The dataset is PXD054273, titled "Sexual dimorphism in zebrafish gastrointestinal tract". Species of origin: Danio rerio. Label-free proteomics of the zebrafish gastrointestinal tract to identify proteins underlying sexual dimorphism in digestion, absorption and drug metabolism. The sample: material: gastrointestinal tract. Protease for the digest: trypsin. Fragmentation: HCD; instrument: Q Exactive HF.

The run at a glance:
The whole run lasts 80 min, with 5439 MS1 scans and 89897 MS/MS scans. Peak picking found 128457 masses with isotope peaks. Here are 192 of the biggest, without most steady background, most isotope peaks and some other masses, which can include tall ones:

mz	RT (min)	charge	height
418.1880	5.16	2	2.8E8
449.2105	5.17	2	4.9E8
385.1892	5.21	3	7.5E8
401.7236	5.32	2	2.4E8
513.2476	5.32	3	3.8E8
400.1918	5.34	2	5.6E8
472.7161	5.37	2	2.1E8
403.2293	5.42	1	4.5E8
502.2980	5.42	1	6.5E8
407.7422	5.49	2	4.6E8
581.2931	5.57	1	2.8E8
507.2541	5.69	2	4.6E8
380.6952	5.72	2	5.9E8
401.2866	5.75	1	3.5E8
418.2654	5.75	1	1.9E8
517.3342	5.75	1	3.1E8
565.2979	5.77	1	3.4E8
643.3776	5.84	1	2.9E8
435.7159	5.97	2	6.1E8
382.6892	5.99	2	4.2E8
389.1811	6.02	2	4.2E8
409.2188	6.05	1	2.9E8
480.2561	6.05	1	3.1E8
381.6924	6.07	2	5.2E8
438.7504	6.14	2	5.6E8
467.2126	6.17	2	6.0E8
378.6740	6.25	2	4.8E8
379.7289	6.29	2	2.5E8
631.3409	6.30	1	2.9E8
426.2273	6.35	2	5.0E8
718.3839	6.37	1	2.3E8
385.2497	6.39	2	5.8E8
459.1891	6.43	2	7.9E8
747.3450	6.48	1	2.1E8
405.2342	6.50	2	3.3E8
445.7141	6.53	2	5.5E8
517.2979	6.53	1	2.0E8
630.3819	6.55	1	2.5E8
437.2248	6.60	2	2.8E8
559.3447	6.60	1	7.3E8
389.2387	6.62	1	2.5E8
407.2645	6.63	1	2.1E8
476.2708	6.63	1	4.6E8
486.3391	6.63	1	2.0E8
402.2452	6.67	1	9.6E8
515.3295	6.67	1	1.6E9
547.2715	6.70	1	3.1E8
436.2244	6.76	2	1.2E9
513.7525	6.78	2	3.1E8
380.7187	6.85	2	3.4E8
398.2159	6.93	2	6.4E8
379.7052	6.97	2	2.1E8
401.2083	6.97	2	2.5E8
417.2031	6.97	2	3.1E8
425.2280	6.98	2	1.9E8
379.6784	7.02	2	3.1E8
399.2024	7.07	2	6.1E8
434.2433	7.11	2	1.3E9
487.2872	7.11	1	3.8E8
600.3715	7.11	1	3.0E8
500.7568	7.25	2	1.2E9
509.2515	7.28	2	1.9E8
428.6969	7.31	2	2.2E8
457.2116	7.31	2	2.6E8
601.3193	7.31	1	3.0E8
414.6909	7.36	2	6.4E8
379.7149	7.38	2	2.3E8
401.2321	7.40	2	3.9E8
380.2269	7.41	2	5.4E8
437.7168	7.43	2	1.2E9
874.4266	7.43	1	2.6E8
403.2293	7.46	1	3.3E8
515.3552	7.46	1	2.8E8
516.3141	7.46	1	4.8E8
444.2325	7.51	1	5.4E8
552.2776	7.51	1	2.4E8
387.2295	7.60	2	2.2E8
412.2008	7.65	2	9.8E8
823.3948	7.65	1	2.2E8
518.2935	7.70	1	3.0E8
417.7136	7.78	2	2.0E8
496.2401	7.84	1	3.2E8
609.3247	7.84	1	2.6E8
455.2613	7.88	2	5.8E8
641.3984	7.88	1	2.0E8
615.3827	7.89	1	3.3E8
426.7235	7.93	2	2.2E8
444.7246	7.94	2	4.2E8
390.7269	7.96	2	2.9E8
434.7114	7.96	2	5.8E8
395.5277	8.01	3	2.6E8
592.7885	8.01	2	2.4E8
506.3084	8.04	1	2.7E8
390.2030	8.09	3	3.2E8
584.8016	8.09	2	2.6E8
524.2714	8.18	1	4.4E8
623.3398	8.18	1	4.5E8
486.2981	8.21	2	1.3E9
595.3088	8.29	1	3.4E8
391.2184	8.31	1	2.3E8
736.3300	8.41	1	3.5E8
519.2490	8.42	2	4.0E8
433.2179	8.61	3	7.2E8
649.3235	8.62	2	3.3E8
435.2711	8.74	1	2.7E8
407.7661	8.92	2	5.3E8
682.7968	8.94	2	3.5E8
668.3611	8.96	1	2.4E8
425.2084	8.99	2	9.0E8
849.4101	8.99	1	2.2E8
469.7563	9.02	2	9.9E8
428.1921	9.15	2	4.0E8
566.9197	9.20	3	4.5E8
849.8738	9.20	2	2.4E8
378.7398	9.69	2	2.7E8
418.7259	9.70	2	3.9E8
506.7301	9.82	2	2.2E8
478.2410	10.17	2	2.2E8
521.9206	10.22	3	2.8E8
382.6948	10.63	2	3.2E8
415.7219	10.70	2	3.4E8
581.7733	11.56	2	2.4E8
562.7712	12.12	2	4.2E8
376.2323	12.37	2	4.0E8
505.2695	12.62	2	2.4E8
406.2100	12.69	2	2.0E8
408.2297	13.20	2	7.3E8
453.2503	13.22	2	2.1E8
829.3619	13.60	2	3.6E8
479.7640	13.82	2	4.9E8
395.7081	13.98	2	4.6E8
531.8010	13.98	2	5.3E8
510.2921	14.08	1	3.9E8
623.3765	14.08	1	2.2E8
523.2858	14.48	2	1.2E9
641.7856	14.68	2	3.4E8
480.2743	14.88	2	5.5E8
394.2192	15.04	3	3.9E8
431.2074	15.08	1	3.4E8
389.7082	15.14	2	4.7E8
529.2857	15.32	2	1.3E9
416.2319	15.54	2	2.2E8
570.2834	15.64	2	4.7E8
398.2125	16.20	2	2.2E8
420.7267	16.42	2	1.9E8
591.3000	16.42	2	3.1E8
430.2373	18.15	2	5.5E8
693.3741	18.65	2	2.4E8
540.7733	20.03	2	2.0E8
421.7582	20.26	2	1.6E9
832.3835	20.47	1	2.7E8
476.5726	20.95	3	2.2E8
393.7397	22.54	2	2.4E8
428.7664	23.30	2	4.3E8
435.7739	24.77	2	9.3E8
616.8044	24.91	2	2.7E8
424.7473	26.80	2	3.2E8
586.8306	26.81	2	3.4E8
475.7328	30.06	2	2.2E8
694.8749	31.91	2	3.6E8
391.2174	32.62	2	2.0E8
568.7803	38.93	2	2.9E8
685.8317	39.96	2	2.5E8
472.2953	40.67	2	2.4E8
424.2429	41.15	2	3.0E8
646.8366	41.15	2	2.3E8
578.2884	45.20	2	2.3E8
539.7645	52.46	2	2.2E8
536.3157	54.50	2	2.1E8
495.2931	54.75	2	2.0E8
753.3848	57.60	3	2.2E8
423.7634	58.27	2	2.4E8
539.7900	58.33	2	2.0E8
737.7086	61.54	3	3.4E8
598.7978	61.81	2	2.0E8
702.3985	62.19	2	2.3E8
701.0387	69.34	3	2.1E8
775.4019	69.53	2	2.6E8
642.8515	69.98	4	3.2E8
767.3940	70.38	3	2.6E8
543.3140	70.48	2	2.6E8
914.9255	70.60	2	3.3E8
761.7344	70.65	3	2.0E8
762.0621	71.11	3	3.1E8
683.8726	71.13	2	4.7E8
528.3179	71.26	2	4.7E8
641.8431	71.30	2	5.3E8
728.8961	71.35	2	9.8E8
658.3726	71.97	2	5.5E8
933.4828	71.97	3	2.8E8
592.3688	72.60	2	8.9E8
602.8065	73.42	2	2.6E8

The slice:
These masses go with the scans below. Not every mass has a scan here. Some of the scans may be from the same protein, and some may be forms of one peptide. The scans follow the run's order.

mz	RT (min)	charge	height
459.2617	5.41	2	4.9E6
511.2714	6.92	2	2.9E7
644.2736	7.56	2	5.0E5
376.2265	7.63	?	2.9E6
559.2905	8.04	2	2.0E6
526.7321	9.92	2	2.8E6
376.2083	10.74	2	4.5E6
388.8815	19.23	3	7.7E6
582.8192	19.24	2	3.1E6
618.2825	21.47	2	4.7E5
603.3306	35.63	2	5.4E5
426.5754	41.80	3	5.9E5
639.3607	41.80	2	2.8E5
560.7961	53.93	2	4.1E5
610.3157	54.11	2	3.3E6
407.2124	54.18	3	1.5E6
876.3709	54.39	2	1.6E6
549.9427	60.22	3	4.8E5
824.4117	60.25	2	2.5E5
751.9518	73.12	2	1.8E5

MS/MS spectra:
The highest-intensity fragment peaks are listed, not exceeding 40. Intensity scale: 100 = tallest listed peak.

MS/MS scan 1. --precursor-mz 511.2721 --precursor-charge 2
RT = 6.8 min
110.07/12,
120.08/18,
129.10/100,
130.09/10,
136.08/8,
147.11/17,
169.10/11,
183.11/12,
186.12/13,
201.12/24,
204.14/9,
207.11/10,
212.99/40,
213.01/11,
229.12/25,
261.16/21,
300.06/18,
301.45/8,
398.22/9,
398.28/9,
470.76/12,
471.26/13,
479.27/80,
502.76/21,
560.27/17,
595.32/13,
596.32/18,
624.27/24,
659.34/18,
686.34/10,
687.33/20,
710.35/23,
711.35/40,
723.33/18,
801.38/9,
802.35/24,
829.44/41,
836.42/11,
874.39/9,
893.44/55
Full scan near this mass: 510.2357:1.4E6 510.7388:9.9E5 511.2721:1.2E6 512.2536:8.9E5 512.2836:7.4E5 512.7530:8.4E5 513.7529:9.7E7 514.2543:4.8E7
What each peak is: y1 = 147.11; y2 = 204.14; y3 = 261.16; y6 = 624.27; y7 = 723.33; y8 = 836.42; y9 = 893.44; b2 = 186.12; b4 = 398.28; y1-H2O = 129.10; y1-NH3 = 130.09; y6-CH4SO = 560.27; y7-CH4SO = 659.34; y9-CH4SO = 829.44; b2-NH3 = 169.10; b8-NH3 = 801.38; p-CH4SO^2+ = 479.27; p-NH3^2+ = 502.76
Possible sequences:
1. KGIVSM(+15.99)EGGK	secure
Protein: Gastrotropin (fabp6, Q6IMW5)

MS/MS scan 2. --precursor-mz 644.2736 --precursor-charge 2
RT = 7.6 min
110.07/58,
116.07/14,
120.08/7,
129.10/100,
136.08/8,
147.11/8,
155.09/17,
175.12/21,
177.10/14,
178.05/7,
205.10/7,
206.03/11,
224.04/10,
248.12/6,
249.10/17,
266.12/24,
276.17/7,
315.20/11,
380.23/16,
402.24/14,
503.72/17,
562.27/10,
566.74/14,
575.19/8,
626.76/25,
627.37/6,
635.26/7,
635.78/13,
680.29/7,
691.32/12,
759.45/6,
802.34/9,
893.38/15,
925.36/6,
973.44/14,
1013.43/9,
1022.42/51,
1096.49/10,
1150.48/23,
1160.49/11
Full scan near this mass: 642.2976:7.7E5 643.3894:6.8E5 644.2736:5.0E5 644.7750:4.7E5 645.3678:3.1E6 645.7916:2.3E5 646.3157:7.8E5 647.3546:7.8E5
What each peak is: y1 = 175.12; y3 = 402.24; y4 = 562.27; y5 = 691.32; y7 = 893.38; y8 = 1022.42; y9 = 1150.48; b2 = 266.12; y9-H2O^2+ = 566.74; b2-H2O = 248.12; b2-NH3 = 249.10; p-H2O^2+ = 635.26; immonium H = 110.07
Possible sequences:
1. HQESDEC(+57.02)LNR	secure
Protein: Glutathione S-transferase LANCL1 (lancl1, Q90ZL2)

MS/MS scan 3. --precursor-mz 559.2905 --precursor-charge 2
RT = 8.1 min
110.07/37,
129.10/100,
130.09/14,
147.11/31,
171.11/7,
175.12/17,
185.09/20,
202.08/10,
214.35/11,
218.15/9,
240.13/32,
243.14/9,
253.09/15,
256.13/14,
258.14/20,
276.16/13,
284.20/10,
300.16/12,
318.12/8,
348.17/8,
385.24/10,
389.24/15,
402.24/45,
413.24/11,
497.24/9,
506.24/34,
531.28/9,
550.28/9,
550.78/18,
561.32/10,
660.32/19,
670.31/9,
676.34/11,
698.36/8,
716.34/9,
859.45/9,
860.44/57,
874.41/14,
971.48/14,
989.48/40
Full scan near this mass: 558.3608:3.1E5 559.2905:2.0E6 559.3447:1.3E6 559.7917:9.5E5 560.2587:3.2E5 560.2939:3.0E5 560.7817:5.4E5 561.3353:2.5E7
What each peak is: y1 = 147.11; y2 = 218.15; y4 = 402.24; y5 = 531.28; y6 = 660.32; y8 = 860.44; y9 = 989.48; b2 = 258.14; b6 = 716.34; b9 = 971.48; y1-H2O = 129.10; y1-NH3 = 130.09; b2-H2O = 240.13; p-H2O^2+ = 550.28; p-NH3^2+ = 550.78; int(PS) = 185.09; int(IE) = 243.14; int(PSA) = 256.13
Possible sequences:
1. KESIEEPSAK	secure
Protein: Activating signal cointegrator 1 complex subunit 3 (snrnp200, B0S754)

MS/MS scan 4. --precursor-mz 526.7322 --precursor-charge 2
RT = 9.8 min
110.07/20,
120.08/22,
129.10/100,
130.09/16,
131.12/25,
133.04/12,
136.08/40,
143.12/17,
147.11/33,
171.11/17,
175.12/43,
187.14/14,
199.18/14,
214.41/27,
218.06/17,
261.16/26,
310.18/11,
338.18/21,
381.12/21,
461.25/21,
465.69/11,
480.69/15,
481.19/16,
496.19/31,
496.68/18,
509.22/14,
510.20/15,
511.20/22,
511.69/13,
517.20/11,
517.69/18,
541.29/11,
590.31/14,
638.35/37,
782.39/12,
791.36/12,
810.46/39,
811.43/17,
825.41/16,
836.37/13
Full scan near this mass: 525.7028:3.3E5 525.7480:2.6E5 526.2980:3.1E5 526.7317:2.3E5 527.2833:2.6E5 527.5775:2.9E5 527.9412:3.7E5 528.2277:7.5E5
What each peak is: y1 = 147.11; y3 = 261.16; y6 = 590.31; y8 = 836.37; y1-H2O = 129.10; y1-NH3 = 130.09
Possible sequences:
1. ESDMETVGGK	probable
Protein: Gastrotropin (fabp6, Q6IMW5)

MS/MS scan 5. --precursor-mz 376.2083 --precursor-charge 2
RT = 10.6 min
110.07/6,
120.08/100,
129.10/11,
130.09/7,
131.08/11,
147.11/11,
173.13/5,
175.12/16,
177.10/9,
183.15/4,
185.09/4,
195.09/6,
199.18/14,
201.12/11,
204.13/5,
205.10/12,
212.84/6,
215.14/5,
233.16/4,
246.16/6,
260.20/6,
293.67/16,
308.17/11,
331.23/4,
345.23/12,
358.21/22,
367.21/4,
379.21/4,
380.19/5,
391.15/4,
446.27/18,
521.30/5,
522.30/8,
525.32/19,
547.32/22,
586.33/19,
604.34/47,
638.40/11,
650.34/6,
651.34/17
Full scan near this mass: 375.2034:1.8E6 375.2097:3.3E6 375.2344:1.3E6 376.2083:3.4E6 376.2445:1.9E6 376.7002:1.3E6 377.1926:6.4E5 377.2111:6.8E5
What each peak is: y1 = 175.12; y2 = 246.16; y3 = 345.23; y4 = 446.27; y5 = 547.32; y6 = 604.34; b2 = 205.10; y6-H2O = 586.33; y6-H2O^2+ = 293.67; a2 = 177.10; p-H2O^2+ = 367.21; int(TV-CO) = 173.13; int(TV) = 201.12; immonium F = 120.08
Possible sequences:
1. FGTTVAR	secure
Protein: Solute carrier family 43 member 3b isoform X1 (slc43a3b, A0ACD6B6L3)

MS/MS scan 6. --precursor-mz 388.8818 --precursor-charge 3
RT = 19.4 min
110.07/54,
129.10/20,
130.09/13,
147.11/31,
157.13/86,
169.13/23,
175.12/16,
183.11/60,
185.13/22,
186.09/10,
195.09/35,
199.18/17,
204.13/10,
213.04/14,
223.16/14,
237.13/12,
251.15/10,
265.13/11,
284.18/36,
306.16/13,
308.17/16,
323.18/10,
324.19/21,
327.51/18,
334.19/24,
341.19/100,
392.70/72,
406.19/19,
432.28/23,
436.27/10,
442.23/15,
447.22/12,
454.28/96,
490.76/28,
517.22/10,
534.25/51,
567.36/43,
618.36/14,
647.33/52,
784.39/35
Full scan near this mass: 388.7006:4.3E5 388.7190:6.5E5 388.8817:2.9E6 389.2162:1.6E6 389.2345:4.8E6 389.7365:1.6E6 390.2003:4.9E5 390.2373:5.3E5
What each peak is: y1 = 175.12; y3 = 406.19; y4 = 534.25; y5 = 647.33; y6 = 784.39; y6^2+ = 392.70; y7^2+ = 442.23; y8^2+ = 490.76; y8^3+ = 327.51; b2 = 185.13; y4-NH3 = 517.22; a2 = 157.13; int(PVH) = 334.19; immonium H = 110.07
Possible sequences:
1. ALPVHIQAC(+57.02)R	secure
Protein: Claudin (cldn15la, B8JLG4)

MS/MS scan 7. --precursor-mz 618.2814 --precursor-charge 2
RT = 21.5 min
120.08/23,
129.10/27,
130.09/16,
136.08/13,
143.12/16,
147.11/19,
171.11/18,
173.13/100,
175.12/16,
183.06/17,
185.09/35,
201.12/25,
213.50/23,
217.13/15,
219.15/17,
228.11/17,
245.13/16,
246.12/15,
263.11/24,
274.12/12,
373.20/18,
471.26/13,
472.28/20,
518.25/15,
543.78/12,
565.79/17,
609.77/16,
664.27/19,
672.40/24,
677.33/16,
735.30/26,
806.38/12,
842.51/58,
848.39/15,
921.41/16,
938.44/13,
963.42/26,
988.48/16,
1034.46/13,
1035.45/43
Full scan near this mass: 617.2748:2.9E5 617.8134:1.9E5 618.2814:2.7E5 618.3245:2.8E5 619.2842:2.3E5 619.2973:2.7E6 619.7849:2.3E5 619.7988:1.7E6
What each peak is: y1 = 147.11; y5 = 677.33; y6 = 806.38; y7 = 921.41; y8 = 1035.45; b2 = 201.12; y1-H2O = 129.10; y1-NH3 = 130.09; a2 = 173.13; p-NH3^2+ = 609.77
Possible sequences:
1. SINDELEQC(+57.02)K	secure
Protein: Sarcolemma associated protein a isoform X1 (slmapa, A0ACD6B800)

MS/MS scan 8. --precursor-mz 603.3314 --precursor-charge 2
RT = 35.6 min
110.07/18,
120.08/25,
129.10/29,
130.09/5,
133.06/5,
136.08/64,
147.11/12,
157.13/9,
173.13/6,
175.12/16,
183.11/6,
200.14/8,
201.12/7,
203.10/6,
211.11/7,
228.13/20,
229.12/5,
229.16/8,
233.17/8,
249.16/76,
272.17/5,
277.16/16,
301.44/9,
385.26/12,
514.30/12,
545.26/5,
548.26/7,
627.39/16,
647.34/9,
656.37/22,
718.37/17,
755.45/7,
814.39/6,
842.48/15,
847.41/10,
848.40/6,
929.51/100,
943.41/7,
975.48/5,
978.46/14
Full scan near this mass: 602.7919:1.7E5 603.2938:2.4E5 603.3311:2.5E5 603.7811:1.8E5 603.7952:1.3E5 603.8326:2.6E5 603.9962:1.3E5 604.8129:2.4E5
What each peak is: y2 = 229.16; y3 = 385.26; y4 = 514.30; y5 = 627.39; y6 = 755.45; y7 = 842.48; y8 = 929.51; b2 = 277.16; a2 = 249.16; int(IS-CO) = 173.13; int(IS-H2O) = 183.11; int(IS) = 201.12; immonium Y = 136.08
Possible sequences:
1. YISSQIERPI	secure
Protein: Activating signal cointegrator 1 complex subunit 3 (snrnp200, B0S754)

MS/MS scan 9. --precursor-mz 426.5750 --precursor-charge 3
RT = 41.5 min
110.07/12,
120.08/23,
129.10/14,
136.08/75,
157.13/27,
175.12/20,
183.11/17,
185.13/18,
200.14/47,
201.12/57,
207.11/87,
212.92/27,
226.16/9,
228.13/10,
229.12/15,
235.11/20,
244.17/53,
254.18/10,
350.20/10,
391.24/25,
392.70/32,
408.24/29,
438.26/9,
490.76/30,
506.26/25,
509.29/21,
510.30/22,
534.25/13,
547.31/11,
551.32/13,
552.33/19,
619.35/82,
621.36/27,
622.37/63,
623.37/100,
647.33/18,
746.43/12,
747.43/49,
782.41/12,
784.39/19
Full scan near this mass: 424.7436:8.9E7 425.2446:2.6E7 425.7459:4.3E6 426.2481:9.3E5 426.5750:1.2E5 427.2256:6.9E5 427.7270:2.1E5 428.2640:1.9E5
Against scan 6, the neutral mass is about 113.08 Da heavier. The peaks in common include that scan's y1, y4, y5, y6, y6^2+ and y8^2+.
What each peak is: y1 = 175.12; y4 = 534.25; y5 = 647.33; y6 = 784.39; y6^2+ = 392.70; y8^2+ = 490.76; y9^2+ = 547.31; b2 = 185.13; a2 = 157.13; immonium H = 110.07
Possible sequences:
1. LALPVHIQAC(+57.02)R	secure
Protein: Claudin (cldn15la, B8JLG4)

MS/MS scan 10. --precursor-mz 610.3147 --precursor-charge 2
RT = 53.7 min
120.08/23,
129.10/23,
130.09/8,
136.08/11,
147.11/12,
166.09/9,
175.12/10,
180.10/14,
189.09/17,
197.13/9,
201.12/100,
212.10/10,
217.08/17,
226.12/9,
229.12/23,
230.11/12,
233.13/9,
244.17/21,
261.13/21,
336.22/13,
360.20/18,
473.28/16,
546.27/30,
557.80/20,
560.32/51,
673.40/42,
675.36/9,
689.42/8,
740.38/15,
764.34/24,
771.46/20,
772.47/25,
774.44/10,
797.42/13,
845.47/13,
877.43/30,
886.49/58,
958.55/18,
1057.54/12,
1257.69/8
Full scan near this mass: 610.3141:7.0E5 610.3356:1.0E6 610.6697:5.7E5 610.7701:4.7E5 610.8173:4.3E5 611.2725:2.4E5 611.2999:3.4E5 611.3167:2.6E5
What each peak is: y1 = 147.11; y6 = 764.34; y7 = 877.43; y9^2+ = 546.27; b3 = 230.11; y1-H2O = 129.10; y1-NH3 = 130.09; b3-H2O = 212.10
Possible sequences:
1. GATLIC(+57.02)AWAEK	probable
Protein: Ketohexokinase isoform X1 (khk, A0A8M9PE63)

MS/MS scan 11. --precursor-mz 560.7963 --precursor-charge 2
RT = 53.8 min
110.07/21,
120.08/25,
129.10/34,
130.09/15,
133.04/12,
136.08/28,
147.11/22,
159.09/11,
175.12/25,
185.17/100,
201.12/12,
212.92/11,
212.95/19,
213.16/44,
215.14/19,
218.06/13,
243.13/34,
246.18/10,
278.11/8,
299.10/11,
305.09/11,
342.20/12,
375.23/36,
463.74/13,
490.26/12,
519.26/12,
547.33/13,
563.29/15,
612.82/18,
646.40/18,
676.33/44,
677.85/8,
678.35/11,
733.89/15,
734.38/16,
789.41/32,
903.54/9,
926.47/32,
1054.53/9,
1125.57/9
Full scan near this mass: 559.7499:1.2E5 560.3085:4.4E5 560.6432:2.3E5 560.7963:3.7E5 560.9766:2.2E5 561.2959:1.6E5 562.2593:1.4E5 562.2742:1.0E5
What each peak is: y1 = 147.11; y2 = 246.18; y5 = 547.33; y6 = 646.40; y9 = 903.54; b2 = 218.06; b3 = 305.09; y1-H2O = 129.10; y1-NH3 = 130.09; a1 = 133.04
Possible sequences:
1. C(+57.02)GSGIVGMIVK	secure
Protein: PDZ and LIM domain 1 (Elfin) (pdlim1, Q567X7)

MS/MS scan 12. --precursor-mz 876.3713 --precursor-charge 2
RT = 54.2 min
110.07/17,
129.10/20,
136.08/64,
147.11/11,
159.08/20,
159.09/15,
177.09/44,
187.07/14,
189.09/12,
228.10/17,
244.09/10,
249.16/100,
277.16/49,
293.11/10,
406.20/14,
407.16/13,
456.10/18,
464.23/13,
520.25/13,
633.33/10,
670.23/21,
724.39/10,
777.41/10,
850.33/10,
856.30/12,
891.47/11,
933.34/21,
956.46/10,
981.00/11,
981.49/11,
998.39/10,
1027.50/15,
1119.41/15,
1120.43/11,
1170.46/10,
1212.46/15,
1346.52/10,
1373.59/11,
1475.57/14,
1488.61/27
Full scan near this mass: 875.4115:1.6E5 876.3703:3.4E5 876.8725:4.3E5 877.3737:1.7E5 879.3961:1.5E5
What each peak is: y2 = 177.09; y9 = 933.34; y10 = 1119.41; y12 = 1346.52; y13 = 1475.57; b2 = 277.16; b3 = 406.20; b4 = 520.25; b5 = 633.33; b7 = 956.46; b8 = 1027.50; b11 = 1373.59; b12 = 1488.61; y2-H2O = 159.08; a2 = 249.16; int(GE) = 187.07; int(ST) = 189.09; int(EN) = 244.09; int(YE) = 293.11; int(YEN) = 407.16; immonium H = 110.07; immonium Y = 136.08; immonium W = 159.09
Possible sequences:
1. LYENLWHAC(+57.02)GEDSTG	secure
Protein: Claudin (cldn15la, B8JLG4)

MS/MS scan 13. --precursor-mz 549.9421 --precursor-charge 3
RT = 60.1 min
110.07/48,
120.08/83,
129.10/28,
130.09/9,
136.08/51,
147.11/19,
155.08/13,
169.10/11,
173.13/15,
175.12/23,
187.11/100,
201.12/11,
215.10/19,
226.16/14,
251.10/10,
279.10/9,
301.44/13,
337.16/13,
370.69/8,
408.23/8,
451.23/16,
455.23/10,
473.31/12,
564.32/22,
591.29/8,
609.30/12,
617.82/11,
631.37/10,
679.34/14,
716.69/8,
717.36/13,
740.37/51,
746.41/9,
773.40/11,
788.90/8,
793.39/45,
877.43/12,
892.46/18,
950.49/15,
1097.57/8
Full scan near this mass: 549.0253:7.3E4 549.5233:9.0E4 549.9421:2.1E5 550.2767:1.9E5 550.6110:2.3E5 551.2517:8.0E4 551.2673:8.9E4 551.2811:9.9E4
What each peak is: y1 = 147.11; y5 = 473.31; y7 = 631.37; y8 = 746.41; y10 = 950.49; y11 = 1097.57; y12^2+ = 617.82; y14^2+ = 717.36; b2 = 215.10; y1-H2O = 129.10; y1-NH3 = 130.09; y12-NH3^2+ = 609.30; a2 = 187.11; int(AQH) = 337.16; immonium H = 110.07; immonium F = 120.08
Possible sequences:
1. DVAQHFGFDSAAAALK	secure
Protein: Ketohexokinase isoform X1 (khk, A0A8M9PE63)

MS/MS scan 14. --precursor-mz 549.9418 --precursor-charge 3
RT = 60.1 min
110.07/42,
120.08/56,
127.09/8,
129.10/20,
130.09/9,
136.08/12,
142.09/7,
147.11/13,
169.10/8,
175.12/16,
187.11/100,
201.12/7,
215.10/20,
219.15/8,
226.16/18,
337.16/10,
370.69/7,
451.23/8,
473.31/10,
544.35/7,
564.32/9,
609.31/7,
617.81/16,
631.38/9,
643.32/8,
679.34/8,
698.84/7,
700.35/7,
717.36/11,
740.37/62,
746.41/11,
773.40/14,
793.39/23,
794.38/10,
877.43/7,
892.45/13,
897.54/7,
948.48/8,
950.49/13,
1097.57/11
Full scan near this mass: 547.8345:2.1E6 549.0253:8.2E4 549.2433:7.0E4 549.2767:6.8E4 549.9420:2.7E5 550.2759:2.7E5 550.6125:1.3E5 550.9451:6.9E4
The same precursor as scan 13 and at about the same time. Recurring here: scan 13's y1, y5, y7, y8, y10, y11, y12^2+ and y14^2+.
What each peak is: y1 = 147.11; y5 = 473.31; y6 = 544.35; y7 = 631.38; y8 = 746.41; y10 = 950.49; y11 = 1097.57; y12^2+ = 617.81; y14^2+ = 717.36; b2 = 215.10; y1-H2O = 129.10; y1-NH3 = 130.09; a2 = 187.11; int(AQH) = 337.16; immonium H = 110.07; immonium F = 120.08
Possible sequences:
1. DVAQHFGFDSAAAALK	secure
Protein: Ketohexokinase isoform X1 (khk, A0A8M9PE63)

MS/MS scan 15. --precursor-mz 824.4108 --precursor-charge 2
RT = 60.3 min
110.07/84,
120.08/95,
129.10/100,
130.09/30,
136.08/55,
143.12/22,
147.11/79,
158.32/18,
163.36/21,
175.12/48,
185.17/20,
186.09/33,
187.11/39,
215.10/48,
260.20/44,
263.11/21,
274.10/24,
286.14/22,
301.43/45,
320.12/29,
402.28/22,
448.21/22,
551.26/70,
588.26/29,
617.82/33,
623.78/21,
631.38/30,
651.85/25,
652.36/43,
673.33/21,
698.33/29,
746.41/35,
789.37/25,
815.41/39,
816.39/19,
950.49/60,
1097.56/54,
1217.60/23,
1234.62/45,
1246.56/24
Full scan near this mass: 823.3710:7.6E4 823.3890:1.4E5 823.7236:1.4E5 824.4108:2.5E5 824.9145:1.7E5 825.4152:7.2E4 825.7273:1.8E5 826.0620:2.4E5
Same neutral mass as scan 13, at another charge and at about the same time. Shared peaks include scan 13's b2, y1, y7, y8, y10, y11 and y12^2+.
What each peak is: y1 = 147.11; y2 = 260.20; y4 = 402.28; y7 = 631.38; y8 = 746.41; y10 = 950.49; y11 = 1097.56; y12 = 1234.62; y12^2+ = 617.82; b2 = 215.10; b3 = 286.14; b5 = 551.26; b6 = 698.33; b11^2+ = 588.26; b12 = 1246.56; b12^2+ = 623.78; y1-H2O = 129.10; y1-NH3 = 130.09; y12-NH3 = 1217.60; y13-NH3^2+ = 673.33; a2 = 187.11; p-H2O^2+ = 815.41; int(FD) = 263.11; int(DSA) = 274.10; int(GFD) = 320.12; immonium H = 110.07; immonium F = 120.08
Possible sequences:
1. DVAQHFGFDSAAAALK	secure
Protein: Ketohexokinase isoform X1 (khk, A0A8M9PE63)

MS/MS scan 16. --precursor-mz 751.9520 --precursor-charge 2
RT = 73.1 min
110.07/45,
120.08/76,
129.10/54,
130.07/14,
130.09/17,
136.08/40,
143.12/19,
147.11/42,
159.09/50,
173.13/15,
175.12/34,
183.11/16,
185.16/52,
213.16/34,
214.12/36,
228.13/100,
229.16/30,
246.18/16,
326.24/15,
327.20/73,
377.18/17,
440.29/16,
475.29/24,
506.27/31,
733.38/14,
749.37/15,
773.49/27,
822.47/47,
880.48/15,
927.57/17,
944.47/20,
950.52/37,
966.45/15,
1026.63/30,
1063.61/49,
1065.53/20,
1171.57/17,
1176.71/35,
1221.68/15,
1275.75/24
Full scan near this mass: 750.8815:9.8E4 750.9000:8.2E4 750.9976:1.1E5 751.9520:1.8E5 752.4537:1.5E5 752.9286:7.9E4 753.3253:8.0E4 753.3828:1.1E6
What each peak is: y1 = 147.11; y4 = 475.29; y7 = 822.47; y8 = 950.52; y9 = 1063.61; y10 = 1176.71; y11 = 1275.75; b2 = 228.13; b3 = 327.20; b4 = 440.29; y1-H2O = 129.10; y1-NH3 = 130.09; int(VLL) = 326.24; immonium Y = 136.08
Possible sequences:
1. INVLLQAYISQLK	secure
Protein: Activating signal cointegrator 1 complex subunit 3 (snrnp200, B0S754)

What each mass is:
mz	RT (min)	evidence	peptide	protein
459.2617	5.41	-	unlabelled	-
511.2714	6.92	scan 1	KGIVSM(+15.99)EGGK	fabp6
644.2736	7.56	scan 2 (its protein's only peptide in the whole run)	HQESDEC(+57.02)LNR	lancl1 (rests on one peptide)
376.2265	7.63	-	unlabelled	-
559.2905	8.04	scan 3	KESIEEPSAK	snrnp200
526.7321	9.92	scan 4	ESDMETVGGK	fabp6
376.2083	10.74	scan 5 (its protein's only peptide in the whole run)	FGTTVAR	slc43a3b (rests on one peptide)
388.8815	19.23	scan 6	ALPVHIQAC(+57.02)R	cldn15la
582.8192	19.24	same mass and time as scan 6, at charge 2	ALPVHIQAC(+57.02)R	cldn15la
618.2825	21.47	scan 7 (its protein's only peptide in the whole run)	SINDELEQC(+57.02)K	slmapa (rests on one peptide)
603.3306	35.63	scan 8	YISSQIERPI	snrnp200
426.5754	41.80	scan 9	LALPVHIQAC(+57.02)R	cldn15la
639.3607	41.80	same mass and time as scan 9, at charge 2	LALPVHIQAC(+57.02)R	cldn15la
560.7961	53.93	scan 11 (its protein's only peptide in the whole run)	C(+57.02)GSGIVGMIVK	pdlim1 (rests on one peptide)
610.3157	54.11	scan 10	GATLIC(+57.02)AWAEK	khk
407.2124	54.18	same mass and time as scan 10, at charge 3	GATLIC(+57.02)AWAEK	khk
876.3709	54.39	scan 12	LYENLWHAC(+57.02)GEDSTG	cldn15la
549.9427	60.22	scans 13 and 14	DVAQHFGFDSAAAALK	khk
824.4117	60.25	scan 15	DVAQHFGFDSAAAALK	khk
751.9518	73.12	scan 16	INVLLQAYISQLK	snrnp200

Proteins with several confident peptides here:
- Scans 1 and 4: 2 peptides of Gastrotropin (fabp6, Q6IMW5). These scans cover residues 69-78 and 81-90 of its 131 residues.
- Scans 3, 8 and 16: 3 peptides of Activating signal cointegrator 1 complex subunit 3 (snrnp200, B0S754). These scans cover residues 1046-1068 and 1472-1481 of its 2134 residues.
- Scans 6, 9 and 12: 3 peptides of Claudin (cldn15la, B8JLG4). These scans cover residues 44-58 and 69-79 of its 219 residues.
- Scans 10, 13, 14 and 15: 2 peptides of Ketohexokinase isoform X1 (khk, A0A8M9PE63). These scans cover residues 239-254 and 263-273 of its 344 residues.